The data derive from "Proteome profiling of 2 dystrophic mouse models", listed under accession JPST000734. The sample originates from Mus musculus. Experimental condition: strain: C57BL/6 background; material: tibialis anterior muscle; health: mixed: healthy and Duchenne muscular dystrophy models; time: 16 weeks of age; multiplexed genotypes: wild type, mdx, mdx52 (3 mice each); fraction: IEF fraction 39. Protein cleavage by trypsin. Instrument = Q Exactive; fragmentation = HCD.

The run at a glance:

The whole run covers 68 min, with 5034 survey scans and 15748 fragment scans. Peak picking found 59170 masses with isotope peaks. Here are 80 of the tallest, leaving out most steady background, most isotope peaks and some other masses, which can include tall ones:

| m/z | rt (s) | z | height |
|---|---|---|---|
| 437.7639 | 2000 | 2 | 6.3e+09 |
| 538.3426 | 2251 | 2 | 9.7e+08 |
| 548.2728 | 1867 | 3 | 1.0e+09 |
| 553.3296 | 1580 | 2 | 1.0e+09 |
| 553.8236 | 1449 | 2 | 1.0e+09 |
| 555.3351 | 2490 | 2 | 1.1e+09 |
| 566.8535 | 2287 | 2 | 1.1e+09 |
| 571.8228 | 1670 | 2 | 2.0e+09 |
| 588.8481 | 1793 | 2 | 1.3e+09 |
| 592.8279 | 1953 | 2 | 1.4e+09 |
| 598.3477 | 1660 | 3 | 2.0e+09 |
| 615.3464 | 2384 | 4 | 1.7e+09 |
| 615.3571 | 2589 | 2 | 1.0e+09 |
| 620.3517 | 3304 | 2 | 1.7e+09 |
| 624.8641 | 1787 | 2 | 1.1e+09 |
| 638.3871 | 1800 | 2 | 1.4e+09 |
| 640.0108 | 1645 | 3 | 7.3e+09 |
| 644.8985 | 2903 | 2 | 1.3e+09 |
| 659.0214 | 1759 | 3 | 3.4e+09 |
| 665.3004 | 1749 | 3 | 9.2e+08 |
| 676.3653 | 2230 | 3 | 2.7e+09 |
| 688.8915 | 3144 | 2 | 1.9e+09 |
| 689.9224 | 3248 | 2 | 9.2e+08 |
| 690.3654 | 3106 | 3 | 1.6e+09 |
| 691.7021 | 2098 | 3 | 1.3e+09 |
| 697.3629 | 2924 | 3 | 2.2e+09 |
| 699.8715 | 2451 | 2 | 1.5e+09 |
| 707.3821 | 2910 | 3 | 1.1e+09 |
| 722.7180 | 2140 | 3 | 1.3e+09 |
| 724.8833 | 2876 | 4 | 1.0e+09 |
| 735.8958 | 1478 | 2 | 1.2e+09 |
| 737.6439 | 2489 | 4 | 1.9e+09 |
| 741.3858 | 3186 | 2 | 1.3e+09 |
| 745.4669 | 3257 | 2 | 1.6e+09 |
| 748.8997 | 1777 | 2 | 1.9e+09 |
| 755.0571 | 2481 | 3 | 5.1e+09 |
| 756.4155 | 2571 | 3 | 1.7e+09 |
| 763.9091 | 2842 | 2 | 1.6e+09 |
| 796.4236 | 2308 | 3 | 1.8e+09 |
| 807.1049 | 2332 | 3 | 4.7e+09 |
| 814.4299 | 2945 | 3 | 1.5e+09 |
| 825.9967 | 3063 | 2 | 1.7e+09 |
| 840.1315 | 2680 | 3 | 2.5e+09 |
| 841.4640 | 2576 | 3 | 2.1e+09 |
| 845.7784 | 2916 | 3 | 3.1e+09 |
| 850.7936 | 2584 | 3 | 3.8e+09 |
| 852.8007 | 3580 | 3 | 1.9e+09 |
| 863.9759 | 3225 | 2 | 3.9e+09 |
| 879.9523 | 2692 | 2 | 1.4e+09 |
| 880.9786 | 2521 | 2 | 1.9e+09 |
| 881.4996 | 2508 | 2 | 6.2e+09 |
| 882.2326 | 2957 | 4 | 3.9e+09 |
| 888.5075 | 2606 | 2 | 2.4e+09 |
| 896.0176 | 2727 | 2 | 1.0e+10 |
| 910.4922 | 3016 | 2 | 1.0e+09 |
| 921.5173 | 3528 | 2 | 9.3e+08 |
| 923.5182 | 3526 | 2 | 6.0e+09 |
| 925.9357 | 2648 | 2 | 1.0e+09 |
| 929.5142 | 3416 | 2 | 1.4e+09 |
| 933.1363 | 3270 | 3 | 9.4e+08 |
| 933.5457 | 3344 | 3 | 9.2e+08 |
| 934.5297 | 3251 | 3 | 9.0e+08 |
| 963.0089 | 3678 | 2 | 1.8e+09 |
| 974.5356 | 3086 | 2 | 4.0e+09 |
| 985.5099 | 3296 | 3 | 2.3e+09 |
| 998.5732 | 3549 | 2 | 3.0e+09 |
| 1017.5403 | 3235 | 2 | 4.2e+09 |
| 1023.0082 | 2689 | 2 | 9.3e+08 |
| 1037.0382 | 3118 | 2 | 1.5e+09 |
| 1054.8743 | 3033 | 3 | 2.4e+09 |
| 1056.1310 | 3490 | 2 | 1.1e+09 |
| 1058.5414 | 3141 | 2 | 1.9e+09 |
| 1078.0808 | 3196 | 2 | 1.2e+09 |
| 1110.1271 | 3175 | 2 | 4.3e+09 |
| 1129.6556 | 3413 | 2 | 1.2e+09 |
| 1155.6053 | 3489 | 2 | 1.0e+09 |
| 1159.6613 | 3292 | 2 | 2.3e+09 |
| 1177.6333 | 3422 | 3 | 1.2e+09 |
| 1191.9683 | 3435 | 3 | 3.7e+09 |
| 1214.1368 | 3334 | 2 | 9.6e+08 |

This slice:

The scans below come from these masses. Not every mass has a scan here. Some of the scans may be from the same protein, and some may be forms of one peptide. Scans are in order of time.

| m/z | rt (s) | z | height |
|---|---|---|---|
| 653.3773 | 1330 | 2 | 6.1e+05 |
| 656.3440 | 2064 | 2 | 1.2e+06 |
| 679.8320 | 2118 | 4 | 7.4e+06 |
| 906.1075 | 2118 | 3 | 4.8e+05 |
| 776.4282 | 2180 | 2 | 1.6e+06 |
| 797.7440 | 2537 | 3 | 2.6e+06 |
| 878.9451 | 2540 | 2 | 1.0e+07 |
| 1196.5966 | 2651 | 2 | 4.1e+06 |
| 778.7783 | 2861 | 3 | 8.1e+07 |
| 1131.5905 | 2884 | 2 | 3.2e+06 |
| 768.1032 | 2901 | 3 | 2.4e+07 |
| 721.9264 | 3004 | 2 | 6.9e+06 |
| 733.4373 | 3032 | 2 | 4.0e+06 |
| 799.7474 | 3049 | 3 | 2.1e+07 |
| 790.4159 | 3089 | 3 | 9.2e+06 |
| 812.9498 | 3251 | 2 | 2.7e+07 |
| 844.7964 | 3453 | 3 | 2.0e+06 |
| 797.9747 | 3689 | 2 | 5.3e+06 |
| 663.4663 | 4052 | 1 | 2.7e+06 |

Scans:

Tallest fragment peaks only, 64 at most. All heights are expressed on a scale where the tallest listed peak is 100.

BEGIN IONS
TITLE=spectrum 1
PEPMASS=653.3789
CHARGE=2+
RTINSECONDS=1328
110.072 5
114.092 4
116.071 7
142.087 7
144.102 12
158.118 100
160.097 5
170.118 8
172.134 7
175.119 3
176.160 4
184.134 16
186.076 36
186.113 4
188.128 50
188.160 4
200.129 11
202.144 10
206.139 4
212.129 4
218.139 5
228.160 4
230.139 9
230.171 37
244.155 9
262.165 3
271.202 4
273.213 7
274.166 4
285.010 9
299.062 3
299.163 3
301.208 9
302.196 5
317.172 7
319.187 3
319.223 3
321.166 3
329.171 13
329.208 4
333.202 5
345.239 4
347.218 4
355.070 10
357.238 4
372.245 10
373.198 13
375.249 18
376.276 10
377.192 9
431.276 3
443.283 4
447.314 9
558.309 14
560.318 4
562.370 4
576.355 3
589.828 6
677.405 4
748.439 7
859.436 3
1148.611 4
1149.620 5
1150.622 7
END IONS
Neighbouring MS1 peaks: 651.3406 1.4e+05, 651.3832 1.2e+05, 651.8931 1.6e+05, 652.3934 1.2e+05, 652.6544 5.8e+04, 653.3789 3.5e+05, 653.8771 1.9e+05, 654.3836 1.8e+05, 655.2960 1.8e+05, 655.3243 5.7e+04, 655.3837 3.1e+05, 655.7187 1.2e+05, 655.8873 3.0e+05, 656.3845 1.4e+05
First choice: (+229.16)-AAADATEAK(+229.16)
Posterior probability: 0.90
Next best: none
Source protein: Laminin subunit gamma-1 (Lamc1, P02468)
Peak annotations: whole tag (230.171); a1 (273.213); b1 (301.208); b2 (372.245); y1 (376.276); b3 (443.283); y2 (447.314); b4 (558.309); y3 (576.355); y4 (677.405); y5 (748.439); b7 (859.436)

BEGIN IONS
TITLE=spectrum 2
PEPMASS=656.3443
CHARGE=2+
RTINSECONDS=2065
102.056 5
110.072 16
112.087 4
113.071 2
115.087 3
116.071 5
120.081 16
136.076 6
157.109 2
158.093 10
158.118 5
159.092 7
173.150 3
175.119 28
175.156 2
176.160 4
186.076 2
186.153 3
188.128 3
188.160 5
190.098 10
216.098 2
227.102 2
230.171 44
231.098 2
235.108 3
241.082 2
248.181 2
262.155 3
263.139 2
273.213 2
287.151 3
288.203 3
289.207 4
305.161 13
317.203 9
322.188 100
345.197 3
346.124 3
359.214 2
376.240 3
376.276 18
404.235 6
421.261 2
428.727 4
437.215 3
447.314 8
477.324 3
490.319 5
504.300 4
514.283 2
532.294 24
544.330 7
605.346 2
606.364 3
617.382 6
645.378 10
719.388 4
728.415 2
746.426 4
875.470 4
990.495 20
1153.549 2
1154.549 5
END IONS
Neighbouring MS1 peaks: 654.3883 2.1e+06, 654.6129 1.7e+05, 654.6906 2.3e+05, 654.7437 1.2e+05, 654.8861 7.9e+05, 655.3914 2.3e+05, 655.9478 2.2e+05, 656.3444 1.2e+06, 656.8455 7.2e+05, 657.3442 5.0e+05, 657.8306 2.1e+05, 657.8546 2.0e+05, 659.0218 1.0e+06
First choice: (+229.16)-SSQITEDFR
Posterior probability: 0.99
Next best: none
Source protein: Acyl-CoA 6-desaturase (Fads2, Q9Z0R9)
Peak annotations: E immonium (102.056); R-NH3 immonium (112.087); F immonium (120.081); y1-H2O (157.109); y1-NH3 (158.093); y1 (175.119); internal SQ (216.098); whole tag (230.171); internal TE (231.098); a1 (289.207); y2-NH3 (305.161); b1 (317.203); y2 (322.188); internal TED (346.124); a2 (376.240); b2 (404.235); y3 (437.215); a3 (504.300); b3-H2O (514.283); b3 (532.294); a4 (617.382); b4 (645.378); b5-H2O (728.415); b5 (746.426); b6 (875.470); b7 (990.495)

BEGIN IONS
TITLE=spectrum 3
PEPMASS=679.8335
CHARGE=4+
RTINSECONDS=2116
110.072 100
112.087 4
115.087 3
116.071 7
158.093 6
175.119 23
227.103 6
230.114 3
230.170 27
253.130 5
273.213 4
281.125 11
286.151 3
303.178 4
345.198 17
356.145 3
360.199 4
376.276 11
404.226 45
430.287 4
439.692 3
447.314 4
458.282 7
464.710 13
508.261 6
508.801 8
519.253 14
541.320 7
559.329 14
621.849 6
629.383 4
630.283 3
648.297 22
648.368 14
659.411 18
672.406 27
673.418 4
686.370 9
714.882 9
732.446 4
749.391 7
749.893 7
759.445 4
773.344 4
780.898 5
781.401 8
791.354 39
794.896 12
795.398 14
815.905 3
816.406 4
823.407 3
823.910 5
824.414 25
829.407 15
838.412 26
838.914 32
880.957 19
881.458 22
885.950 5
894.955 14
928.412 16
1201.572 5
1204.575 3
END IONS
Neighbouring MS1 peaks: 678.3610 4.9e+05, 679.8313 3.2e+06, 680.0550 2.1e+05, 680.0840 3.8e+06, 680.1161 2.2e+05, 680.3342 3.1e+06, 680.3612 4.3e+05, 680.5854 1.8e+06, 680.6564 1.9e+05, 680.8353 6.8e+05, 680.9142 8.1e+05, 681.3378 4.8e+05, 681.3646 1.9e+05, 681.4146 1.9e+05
First choice: (+229.16)-DLTLSTRPEEGC(+57.02)SLHE(+14.02)EDTQR
Posterior probability: 0.90
Next best: none
Source protein: Telethonin (Tcap, O70548)
Peak annotations: H immonium (110.072); R-NH3 immonium (112.087); y1-NH3 (158.093); y1 (175.119); internal PE (227.103); internal TQ (230.114); whole tag (230.170); internal HE(+14.02)-CO (253.130); internal HE(+14.02) (281.125); y2-NH3 (286.151); y2 (303.178); b1 (345.198); internal PEE (356.145); y3 (404.226); a2 (430.287); b2 (458.282); y7++ (464.710); b7++ (508.801); y4 (519.253); b3-H2O (541.320); b3 (559.329); b9++ (621.849); y5-H2O (630.283); y5 (648.297); b10++ (686.370); b11++ (714.882); b5 (759.445); y6-H2O (773.344); y6 (791.354); b12++ (794.896); b12++ iso1 (795.398); b13-H2O++ (829.407); b13++ (838.412); b13++ iso1 (838.914); b14-H2O++ (885.950); b14++ (894.955); y7 (928.412)

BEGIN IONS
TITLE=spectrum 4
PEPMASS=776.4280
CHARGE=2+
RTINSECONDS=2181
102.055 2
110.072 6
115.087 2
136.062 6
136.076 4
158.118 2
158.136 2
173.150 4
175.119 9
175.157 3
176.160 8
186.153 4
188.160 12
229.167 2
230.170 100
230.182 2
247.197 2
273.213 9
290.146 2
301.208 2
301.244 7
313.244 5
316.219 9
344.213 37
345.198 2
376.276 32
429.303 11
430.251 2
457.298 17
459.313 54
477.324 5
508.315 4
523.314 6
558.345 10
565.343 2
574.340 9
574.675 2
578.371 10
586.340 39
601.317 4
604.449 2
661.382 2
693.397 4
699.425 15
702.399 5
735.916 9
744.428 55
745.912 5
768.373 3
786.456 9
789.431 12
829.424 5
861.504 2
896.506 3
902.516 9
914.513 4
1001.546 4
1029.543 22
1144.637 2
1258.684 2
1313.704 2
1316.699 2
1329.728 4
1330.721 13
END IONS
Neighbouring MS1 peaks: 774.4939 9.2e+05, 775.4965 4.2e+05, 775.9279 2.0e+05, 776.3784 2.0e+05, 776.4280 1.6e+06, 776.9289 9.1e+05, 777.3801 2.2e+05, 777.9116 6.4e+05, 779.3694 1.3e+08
First choice: (+229.16)-NLELSQDM(+15.99)K(+229.16)
Posterior probability: 0.99
Next best: none
Source protein: Protein phosphatase 1 regulatory subunit 21 (Ppp1r21, Q3TDD9)
Peak annotations: E immonium (102.055); whole tag (230.170); a1 (316.219); b1 (344.213); y1 (376.276); a2 (429.303); b2 (457.298); y2-CH4SO (459.313); y2 (523.314); a3 (558.345); y3-CH4SO (574.340); b3 (586.340); b4 (699.425); y4-CH4SO (702.399); prec-CH4SO++ (744.428); b5 (786.456); y5-CH4SO (789.431); b6-H2O (896.506); y6-CH4SO (902.516); b6 (914.513); a7 (1001.546); b7 (1029.543); y8-CH4SO (1144.637)

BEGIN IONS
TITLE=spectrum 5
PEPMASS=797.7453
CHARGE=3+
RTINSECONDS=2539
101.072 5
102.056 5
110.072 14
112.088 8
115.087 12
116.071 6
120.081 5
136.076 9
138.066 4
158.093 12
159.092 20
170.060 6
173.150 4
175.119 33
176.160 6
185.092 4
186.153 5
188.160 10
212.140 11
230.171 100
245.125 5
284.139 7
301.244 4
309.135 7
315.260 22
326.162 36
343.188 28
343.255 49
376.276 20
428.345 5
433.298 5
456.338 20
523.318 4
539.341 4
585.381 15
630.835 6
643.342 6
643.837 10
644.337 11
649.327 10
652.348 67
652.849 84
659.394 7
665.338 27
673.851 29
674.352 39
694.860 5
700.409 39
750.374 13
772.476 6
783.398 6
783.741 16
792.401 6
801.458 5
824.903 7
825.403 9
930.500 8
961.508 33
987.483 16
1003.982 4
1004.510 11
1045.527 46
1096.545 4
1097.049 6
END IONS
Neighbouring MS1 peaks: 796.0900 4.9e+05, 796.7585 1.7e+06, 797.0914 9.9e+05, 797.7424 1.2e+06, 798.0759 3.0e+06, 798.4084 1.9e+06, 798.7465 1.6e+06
First choice: (+229.16)-LIEDTEDWRPR(+0.98)TGTTQSR
Posterior probability: 0.85
Next best: none
Source protein: PDZ and LIM domain protein 5 (Pdlim5, Q8CI51)
Peak annotations: Q immonium (101.072); E immonium (102.056); R-NH3 immonium (112.088); y1-NH3 (158.093); W immonium (159.092); y1 (175.119); whole tag (230.171); y2-NH3 (245.125); a1 (315.260); b1 (343.255); a2 (428.345); b2 (456.338); b3 (585.381); y6 (649.327); y11-NH3++ (665.338); y11++ (673.851); y11++ iso1 (674.352); b4 (700.409); y7 (750.374); b5 (801.458); b6 (930.500); y9-NH3 (987.483); y9 (1004.510); b7 (1045.527)

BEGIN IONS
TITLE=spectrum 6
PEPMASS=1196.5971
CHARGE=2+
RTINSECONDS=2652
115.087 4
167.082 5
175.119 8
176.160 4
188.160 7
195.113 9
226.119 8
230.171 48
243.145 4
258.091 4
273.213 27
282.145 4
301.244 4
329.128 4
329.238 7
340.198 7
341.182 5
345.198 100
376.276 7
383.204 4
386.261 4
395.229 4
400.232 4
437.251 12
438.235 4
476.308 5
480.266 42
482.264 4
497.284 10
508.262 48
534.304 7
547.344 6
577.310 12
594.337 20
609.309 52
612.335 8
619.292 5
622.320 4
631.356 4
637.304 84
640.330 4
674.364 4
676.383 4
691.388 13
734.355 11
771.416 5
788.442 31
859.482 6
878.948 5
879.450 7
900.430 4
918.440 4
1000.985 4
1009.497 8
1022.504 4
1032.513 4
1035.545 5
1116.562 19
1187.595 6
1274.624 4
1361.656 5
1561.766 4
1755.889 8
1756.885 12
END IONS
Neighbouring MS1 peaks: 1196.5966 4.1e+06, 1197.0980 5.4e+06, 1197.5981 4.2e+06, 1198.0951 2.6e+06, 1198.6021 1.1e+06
First choice: (+229.16)-DYEPPSLSSAPC(+57.02)APPPPPQR
Posterior probability: 0.99
Next best: none
Source protein: Afadin (Afdn, Q9QZQ1)
Peak annotations: y1 (175.119); internal PP (195.113); internal PQ (226.119); whole tag (230.171); internal PC(+57.02) (258.091); internal PPS (282.145); internal APC(+57.02) (329.128); b1 (345.198); y3-NH3 (383.204); internal PPSL (395.229); y3 (400.232); a2 (480.266); internal PPSLS (482.264); y4 (497.284); b2 (508.262); y5-NH3 (577.310); y5 (594.337); a3 (609.309); b3-H2O (619.292); b3 (637.304); y6-NH3 (674.364); y6 (691.388); b4 (734.355); y7-NH3 (771.416); y7 (788.442); y8 (859.482); b6-H2O (900.430); b6 (918.440); y10 (1116.562); y11 (1187.595); y12 (1274.624); y13 (1361.656); y15 (1561.766); y17 (1755.889); y17 iso1 (1756.885)

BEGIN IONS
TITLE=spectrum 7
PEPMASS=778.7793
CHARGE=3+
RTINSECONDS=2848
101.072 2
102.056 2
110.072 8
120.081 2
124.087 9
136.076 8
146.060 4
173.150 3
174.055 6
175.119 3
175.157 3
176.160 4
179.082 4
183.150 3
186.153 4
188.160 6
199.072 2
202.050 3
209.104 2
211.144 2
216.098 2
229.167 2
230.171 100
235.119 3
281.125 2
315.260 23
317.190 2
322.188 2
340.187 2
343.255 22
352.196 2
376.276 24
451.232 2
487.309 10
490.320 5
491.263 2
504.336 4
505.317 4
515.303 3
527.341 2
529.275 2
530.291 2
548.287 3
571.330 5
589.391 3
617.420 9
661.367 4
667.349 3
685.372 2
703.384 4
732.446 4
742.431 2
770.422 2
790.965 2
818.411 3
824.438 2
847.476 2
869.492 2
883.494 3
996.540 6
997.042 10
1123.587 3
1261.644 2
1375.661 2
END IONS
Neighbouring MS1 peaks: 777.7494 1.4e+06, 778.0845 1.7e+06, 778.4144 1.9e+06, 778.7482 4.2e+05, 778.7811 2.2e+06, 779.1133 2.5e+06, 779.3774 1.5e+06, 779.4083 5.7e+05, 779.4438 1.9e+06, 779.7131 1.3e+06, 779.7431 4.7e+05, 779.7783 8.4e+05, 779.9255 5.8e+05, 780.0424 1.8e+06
First choice: no peptide assigned

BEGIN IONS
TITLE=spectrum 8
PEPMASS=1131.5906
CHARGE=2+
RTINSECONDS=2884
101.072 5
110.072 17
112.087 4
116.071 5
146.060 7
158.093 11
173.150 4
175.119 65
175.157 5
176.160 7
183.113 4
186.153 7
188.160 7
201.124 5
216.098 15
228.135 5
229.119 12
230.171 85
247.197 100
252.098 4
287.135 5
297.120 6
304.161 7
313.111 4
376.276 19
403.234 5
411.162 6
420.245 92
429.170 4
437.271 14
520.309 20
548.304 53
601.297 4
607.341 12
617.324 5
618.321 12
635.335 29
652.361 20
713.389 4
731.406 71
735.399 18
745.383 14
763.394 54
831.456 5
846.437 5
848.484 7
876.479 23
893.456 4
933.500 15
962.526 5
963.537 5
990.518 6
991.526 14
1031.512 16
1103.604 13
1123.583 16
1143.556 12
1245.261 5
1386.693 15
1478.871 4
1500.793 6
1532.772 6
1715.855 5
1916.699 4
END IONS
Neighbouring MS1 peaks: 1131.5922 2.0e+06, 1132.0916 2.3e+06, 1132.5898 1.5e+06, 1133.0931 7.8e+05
First choice: (+229.16)-W(+3.99)QSQLGGLQGQDLSQVER
Posterior probability: 0.90
Next best: none
Source protein: Laminin subunit alpha-5 (Lama5, Q61001)
Peak annotations: Q immonium (101.072); R-NH3 immonium (112.087); y1-NH3 (158.093); y1 (175.119); internal LS-H2O (183.113); internal LS (201.124); internal QS (216.098); internal QV (228.135); internal DL (229.119); whole tag (230.171); y2-NH3 (287.135); y2 (304.161); y3 (403.234); b1 (420.245); internal QGQD (429.170); a2 (520.309); b2 (548.304); y5-NH3 (601.297); a3 (607.341); b3-H2O (617.324); y5 (618.321); b3 (635.335); y6-H2O (713.389); y6 (731.406); a4 (735.399); b4-H2O (745.383); b4 (763.394); y7 (846.437); a5 (848.484); b5 (876.479); b6 (933.500); a7 (962.526); a7 iso1 (963.537); b7 (990.518); y9 (1031.512); b8 (1103.604); y13 (1386.693)

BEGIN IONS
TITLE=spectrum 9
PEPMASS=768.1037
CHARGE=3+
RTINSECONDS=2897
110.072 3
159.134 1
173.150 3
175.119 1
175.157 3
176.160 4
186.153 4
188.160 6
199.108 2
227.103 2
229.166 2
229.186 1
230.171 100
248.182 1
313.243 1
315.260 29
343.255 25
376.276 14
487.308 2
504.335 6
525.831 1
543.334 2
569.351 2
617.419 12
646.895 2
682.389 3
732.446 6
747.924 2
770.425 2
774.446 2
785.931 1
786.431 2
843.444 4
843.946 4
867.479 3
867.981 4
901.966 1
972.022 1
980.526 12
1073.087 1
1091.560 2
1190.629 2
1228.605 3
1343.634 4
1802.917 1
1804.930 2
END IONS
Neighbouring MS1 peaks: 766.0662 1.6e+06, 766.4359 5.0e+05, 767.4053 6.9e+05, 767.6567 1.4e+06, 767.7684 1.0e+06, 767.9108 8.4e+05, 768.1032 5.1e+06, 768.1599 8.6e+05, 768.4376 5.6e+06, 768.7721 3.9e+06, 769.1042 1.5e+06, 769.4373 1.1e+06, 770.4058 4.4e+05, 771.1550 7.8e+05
First choice: (+229.16)-IPEGEK(+229.16)VD(-18.01)FDDIQK(+229.16)
Posterior probability: 0.45
Next best: (+229.16)-IPEGEK(+229.16)VDFD(-18.01)DIQK(+229.16) - 0.45
Localization is not certain.
Source protein: Troponin T, fast skeletal muscle (Tnnt3, Q9QZ47)
Peak annotations, assuming the first: internal PE-CO (199.108); internal PE (227.103); whole tag (230.171); a1 (315.260); b1 (343.255); y1 (376.276); y2-NH3 (487.308); y2 (504.335); b3 (569.351); y3 (617.419); y4 (732.446); internal PEGEK(+229.16) (770.425); y9++ (774.446); b10++ (785.931); b10++ iso1 (786.431); b11++ (843.444); b11++ iso1 (843.946); y11++ (867.479); y11++ iso1 (867.981); y13-NH3++ (972.022); y13++ (980.526); y7 (1091.560); y8 (1190.629)

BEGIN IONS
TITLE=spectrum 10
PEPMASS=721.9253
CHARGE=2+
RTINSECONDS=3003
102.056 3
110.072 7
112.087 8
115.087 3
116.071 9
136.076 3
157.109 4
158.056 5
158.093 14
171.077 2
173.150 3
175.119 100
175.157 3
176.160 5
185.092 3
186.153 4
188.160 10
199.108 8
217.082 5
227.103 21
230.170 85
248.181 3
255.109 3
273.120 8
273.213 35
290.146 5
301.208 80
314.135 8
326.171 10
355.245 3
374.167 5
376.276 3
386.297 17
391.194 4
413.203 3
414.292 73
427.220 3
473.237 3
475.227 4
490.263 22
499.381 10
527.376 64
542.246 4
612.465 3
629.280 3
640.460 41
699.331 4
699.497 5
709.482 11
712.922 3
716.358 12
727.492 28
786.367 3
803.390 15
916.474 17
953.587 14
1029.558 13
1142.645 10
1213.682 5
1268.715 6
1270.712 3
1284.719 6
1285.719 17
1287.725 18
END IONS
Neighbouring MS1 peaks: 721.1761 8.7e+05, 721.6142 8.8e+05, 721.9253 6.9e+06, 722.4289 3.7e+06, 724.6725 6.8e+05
First choice: (+229.16)-ALLLSPEVTDR
Posterior probability: 0.99
Next best: none
Source protein: Sodium/calcium exchanger 3 (Slc8a3, S4R2P9)
Peak annotations: E immonium (102.056); R-NH3 immonium (112.087); y1-H2O (157.109); y1-NH3 (158.093); y1 (175.119); internal SP (185.092); internal PE-CO (199.108); internal TD (217.082); internal PE (227.103); whole tag (230.170); y2-NH3 (273.120); a1 (273.213); y2 (290.146); b1 (301.208); internal SPE (314.135); internal PEV (326.171); y3-NH3 (374.167); a2 (386.297); y3 (391.194); internal SPEV (413.203); b2 (414.292); internal LSPE (427.220); y4-NH3 (473.237); y4 (490.263); a3 (499.381); b3 (527.376); internal PEVTD (542.246); a4 (612.465); b4 (640.460); y6-NH3 (699.331); a5 (699.497); b5-H2O (709.482); prec-H2O++ (712.922); y6 (716.358); b5 (727.492); y7-NH3 (786.367); y7 (803.390); y8 (916.474); b7 (953.587); y9 (1029.558); y10 (1142.645)

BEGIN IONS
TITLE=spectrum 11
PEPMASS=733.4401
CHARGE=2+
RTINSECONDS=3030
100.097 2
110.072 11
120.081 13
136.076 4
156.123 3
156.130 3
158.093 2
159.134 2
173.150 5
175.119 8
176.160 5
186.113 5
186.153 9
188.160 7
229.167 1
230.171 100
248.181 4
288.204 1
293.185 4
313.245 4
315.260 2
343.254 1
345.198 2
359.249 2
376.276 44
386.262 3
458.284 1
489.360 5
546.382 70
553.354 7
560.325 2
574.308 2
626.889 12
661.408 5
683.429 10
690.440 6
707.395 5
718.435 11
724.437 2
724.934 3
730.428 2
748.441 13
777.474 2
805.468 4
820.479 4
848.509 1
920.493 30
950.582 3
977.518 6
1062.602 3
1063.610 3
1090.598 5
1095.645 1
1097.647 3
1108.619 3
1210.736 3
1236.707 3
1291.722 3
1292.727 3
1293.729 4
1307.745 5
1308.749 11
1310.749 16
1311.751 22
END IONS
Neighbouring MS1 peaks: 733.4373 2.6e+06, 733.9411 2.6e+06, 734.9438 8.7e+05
First choice: (+229.16)-IFK(+100.02)SDGLK(+229.16)
Posterior probability: 0.90
Next best: none
Source protein: ADP/ATP translocase 1 (Slc25a4, P48962)
Peak annotations: F immonium (120.081); whole tag (230.171); a1 (315.260); b1 (343.254); y1-NH3 (359.249); y1 (376.276); y2 (489.360); y3 (546.382); y4 (661.408); a3 (690.440); b3 (718.435); prec-H2O++ (724.437); prec-H2O++ iso1 (724.934); y5-H2O (730.428); y5 (748.441); a4 (777.474); b4 (805.468); b5 (920.493); b6 (977.518); a7 (1062.602); a7 iso1 (1063.610); b7 (1090.598)

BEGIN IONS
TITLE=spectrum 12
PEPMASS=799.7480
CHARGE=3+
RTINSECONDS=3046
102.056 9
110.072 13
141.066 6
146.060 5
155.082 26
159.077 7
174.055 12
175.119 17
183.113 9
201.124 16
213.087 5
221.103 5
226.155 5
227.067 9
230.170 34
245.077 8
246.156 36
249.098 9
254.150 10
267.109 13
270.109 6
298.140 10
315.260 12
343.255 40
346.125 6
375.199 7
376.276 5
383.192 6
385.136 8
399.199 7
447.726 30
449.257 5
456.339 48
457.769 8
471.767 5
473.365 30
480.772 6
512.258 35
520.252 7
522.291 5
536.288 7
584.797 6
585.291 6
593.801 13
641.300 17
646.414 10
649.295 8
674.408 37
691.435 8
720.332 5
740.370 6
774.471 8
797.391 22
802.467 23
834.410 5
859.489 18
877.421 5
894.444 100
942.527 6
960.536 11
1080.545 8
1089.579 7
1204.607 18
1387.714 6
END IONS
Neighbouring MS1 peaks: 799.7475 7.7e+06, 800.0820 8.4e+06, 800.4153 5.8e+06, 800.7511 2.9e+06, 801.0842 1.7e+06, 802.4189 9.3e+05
First choice: (+229.16)-ILW(+31.99)QGTEDLSVPGVEHEAR
Posterior probability: 0.90
Next best: none
Source protein: Retinal rod rhodopsin-sensitive cGMP 3',5'-cyclic phosphodiesterase subunit delta (Pde6d, O55057)
Peak annotations: E immonium (102.056); H immonium (110.072); internal GT-H2O (141.066); internal PG (155.082); internal GT (159.077); y1 (175.119); internal LS-H2O (183.113); internal LS (201.124); internal ED-H2O (227.067); whole tag (230.170); internal ED (245.077); y2 (246.156); internal EH-H2O (249.098); internal VPG (254.150); internal EH (267.109); a1 (315.260); b1 (343.255); internal TED (346.125); y3 (375.199); internal PGVE (383.192); y7++ (399.199); y8++ (447.726); b2 (456.339); y4 (512.258); internal PGVEH (520.252); y5 (641.300); a3 (646.414); internal PGVEHE (649.295); b3 (674.408); y6 (740.370); a4 (774.471); y7 (797.391); b4 (802.467); b5 (859.489); y8-NH3 (877.421); y8 (894.444); b6-H2O (942.527); b6 (960.536); y10 (1080.545); b7 (1089.579); b8 (1204.607)

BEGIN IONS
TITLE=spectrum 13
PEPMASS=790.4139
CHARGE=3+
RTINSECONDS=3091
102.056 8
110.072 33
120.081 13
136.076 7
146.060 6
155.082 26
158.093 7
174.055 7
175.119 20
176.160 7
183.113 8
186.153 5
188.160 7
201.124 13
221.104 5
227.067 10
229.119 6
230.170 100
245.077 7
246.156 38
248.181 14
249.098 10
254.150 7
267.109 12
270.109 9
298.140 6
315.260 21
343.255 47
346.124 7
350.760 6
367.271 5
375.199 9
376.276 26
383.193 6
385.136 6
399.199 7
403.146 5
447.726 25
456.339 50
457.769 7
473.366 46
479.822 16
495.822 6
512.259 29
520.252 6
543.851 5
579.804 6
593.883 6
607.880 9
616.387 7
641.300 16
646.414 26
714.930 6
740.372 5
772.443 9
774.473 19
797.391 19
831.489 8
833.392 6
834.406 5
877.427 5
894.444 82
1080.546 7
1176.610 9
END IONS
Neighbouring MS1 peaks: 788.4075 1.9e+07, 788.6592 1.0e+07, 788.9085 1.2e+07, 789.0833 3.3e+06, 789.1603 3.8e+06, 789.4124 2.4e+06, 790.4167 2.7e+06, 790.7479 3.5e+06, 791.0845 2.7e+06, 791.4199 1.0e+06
Compared with scan 12, this peptide measures about 28.00 Da lighter. Shared peaks include that scan's y4, y5, y6, y7, y7++, y8, y8++ and y10. Shifted by that mass: scan 12's b3 to 646.414, b4 to 774.473, b5 to 831.489, b8 to 1176.610.
First choice: (+229.16)-ILW(+3.99)QGTEDLSVPGVEHEAR
Posterior probability: 0.90
Next best: none
Source protein: Retinal rod rhodopsin-sensitive cGMP 3',5'-cyclic phosphodiesterase subunit delta (Pde6d, O55057)
Peak annotations: E immonium (102.056); H immonium (110.072); internal PG (155.082); y1-NH3 (158.093); y1 (175.119); internal LS-H2O (183.113); internal LS (201.124); internal ED-H2O (227.067); internal DL (229.119); whole tag (230.170); internal ED (245.077); y2 (246.156); internal EH-H2O (249.098); internal VPG (254.150); internal EH (267.109); a1 (315.260); b1 (343.255); internal TED (346.124); y3 (375.199); internal PGVE (383.193); y7++ (399.199); internal GTED (403.146); y8++ (447.726); b2 (456.339); y4 (512.259); internal PGVEH (520.252); y5 (641.300); b3 (646.414); y6 (740.372); b4 (774.473); y7 (797.391); b5 (831.489); y8 (894.444); y10 (1080.546); b8 (1176.610)

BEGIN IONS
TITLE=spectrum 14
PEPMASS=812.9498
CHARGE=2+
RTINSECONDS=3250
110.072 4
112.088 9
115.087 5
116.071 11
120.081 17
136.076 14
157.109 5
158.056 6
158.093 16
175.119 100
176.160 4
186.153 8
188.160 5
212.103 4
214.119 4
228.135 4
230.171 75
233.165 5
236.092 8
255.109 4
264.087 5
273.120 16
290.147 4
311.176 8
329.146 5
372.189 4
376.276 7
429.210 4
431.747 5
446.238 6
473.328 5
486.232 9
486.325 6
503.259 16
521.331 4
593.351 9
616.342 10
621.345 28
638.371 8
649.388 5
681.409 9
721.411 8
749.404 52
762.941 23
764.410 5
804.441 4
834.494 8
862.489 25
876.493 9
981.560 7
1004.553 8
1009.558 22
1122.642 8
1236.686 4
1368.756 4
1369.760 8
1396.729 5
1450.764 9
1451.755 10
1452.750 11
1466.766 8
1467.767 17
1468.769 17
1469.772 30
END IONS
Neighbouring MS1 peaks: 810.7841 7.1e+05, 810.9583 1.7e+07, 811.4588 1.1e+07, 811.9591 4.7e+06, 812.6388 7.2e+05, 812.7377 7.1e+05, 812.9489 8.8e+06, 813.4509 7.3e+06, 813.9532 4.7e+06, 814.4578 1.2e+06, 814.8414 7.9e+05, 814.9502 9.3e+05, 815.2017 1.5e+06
First choice: (+229.16)-YK(+100.02)QIFLGGVDR
Posterior probability: 0.90
Next best: none
Source protein: ADP/ATP translocase 1 (Slc25a4, P48962)
Peak annotations: R-NH3 immonium (112.088); F immonium (120.081); Y immonium (136.076); y1-H2O (157.109); y1-NH3 (158.093); y1 (175.119); internal GGV (214.119); internal LGG (228.135); whole tag (230.171); y2-NH3 (273.120); y2 (290.147); internal GGVD (329.146); y3-NH3 (372.189); y4-NH3 (429.210); y4 (446.238); y5-NH3 (486.232); y5 (503.259); a2 (593.351); y6 (616.342); b2 (621.345); a3 (721.411); b3 (749.404); prec-NH3++ (804.441); a4 (834.494); b4 (862.489); y8 (876.493); a5 (981.560); y9 (1004.553); b5 (1009.558); b6 (1122.642); b8 (1236.686)

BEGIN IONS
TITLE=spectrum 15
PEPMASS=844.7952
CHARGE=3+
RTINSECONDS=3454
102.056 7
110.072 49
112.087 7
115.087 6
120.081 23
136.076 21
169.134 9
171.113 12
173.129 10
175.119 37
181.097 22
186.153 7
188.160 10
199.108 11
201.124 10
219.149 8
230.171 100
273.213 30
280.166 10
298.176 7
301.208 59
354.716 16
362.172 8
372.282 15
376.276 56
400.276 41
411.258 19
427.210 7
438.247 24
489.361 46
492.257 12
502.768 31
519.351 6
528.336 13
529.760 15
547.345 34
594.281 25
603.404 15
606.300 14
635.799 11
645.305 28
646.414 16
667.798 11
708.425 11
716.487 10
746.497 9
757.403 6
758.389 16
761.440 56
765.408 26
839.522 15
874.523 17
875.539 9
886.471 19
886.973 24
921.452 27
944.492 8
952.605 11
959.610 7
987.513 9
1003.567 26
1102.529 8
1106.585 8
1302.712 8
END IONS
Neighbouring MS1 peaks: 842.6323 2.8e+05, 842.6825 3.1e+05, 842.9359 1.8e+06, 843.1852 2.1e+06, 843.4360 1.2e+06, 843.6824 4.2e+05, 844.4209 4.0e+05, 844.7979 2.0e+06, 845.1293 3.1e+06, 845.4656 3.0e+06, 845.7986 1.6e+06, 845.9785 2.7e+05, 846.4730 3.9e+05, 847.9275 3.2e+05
First choice: (+229.16)-AVFVDLEPTVIDEIRNGPYR
Posterior probability: 0.99
Next best: none
Source protein: Tubulin alpha-4A chain (Tuba4a, P68368)
Peak annotations: E immonium (102.056); R-NH3 immonium (112.087); F immonium (120.081); Y immonium (136.076); internal PT-CO (171.113); internal TV-CO (173.129); y1 (175.119); internal PT-H2O (181.097); internal PT (199.108); internal TV (201.124); whole tag (230.171); a1 (273.213); internal PTV-H2O (280.166); internal PTV (298.176); b1 (301.208); internal FVD (362.172); a2 (372.282); b2 (400.276); internal PTVI (411.258); y7++ (438.247); y4 (492.257); y8++ (502.768); a3 (519.351); b3 (547.345); y5 (606.300); b4 (646.414); b5 (761.440); y13++ (765.408); b6 (874.523); y15++ (886.471); y15++ iso1 (886.973); b7 (1003.567); y9-NH3 (1102.529)

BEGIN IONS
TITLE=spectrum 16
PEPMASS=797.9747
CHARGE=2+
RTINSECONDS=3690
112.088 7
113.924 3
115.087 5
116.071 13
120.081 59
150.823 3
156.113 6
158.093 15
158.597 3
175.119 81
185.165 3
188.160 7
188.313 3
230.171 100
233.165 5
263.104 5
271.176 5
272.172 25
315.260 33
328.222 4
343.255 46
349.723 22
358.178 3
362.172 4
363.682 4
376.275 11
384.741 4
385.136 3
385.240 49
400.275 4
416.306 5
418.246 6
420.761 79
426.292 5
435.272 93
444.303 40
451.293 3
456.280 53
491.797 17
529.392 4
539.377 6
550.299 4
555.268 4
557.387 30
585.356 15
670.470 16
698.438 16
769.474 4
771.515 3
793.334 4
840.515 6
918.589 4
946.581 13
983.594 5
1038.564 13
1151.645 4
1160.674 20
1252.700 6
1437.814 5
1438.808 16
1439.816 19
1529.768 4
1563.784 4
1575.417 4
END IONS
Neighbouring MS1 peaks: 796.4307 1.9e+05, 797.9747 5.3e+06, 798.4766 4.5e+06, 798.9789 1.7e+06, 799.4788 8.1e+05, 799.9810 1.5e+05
First choice: (+229.16)-LTLLEFVDFLR
Posterior probability: 0.99
Next best: none
Source protein: 1-phosphatidylinositol 4,5-bisphosphate phosphodiesterase delta-4 (Plcd4, Q8K3R3)
Peak annotations: R-NH3 immonium (112.088); F immonium (120.081); y1-NH3 (158.093); y1 (175.119); whole tag (230.171); internal DF (263.104); y2-NH3 (271.176); a1 (315.260); internal TLL (328.222); b1 (343.255); internal FVD (362.172); a2 (416.306); y3-NH3 (418.246); b2-H2O (426.292); y3 (435.272); b2 (444.303); a3 (529.392); b3-H2O (539.377); y4 (550.299); b3 (557.387); b4 (670.470); a6 (918.589); b6 (946.581); y8 (1038.564); y9 (1151.645); b8 (1160.674); y10 (1252.700)

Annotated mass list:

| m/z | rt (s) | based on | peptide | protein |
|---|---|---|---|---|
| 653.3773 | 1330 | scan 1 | (+229.16)-AAADATEAK(+229.16) | Lamc1 |
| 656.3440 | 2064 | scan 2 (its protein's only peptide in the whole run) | (+229.16)-SSQITEDFR | Fads2 (rests on one peptide) |
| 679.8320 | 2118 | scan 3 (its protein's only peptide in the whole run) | (+229.16)-DLTLSTRPEEGC(+57.02)SLHE(+14.02)EDTQR | Tcap (rests on one peptide) |
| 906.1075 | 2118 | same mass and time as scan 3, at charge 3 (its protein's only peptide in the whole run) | (+229.16)-DLTLSTRPEEGC(+57.02)SLHE(+14.02)EDTQR | Tcap (rests on one peptide) |
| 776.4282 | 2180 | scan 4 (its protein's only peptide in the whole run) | (+229.16)-NLELSQDM(+15.99)K(+229.16) | Ppp1r21 (rests on one peptide) |
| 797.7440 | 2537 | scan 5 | (+229.16)-LIEDTEDWRPR(+0.98)TGTTQSR | Pdlim5 |
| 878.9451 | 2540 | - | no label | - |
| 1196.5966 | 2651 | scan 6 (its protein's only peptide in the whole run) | (+229.16)-DYEPPSLSSAPC(+57.02)APPPPPQR | Afdn (rests on one peptide) |
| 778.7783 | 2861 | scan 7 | no label | - |
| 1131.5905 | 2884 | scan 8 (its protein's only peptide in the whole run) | (+229.16)-W(+3.99)QSQLGGLQGQDLSQVER | Lama5 (rests on one peptide) |
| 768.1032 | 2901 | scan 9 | (+229.16)-IPEGEK(+229.16)VD(-18.01)FDDIQK(+229.16) (site uncertain) | Tnnt3 |
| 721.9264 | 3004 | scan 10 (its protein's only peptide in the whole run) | (+229.16)-ALLLSPEVTDR | Slc8a3 (rests on one peptide) |
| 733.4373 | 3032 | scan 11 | (+229.16)-IFK(+100.02)SDGLK(+229.16) | Slc25a4 |
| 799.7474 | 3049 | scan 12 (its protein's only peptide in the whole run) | (+229.16)-ILW(+31.99)QGTEDLSVPGVEHEAR | Pde6d (rests on one peptide) |
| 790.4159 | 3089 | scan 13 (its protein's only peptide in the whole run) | (+229.16)-ILW(+3.99)QGTEDLSVPGVEHEAR | Pde6d (rests on one peptide) |
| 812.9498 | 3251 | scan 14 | (+229.16)-YK(+100.02)QIFLGGVDR | Slc25a4 |
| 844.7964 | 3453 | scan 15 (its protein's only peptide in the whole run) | (+229.16)-AVFVDLEPTVIDEIRNGPYR | Tuba4a (rests on one peptide) |
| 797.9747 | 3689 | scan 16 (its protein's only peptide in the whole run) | (+229.16)-LTLLEFVDFLR | Plcd4 (rests on one peptide) |
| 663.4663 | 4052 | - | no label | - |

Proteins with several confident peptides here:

- Scans 11 and 14: 2 peptides of ADP/ATP translocase 1 (Slc25a4, P48962). These scans cover residues 95-105 and 164-171 of its 298 residues.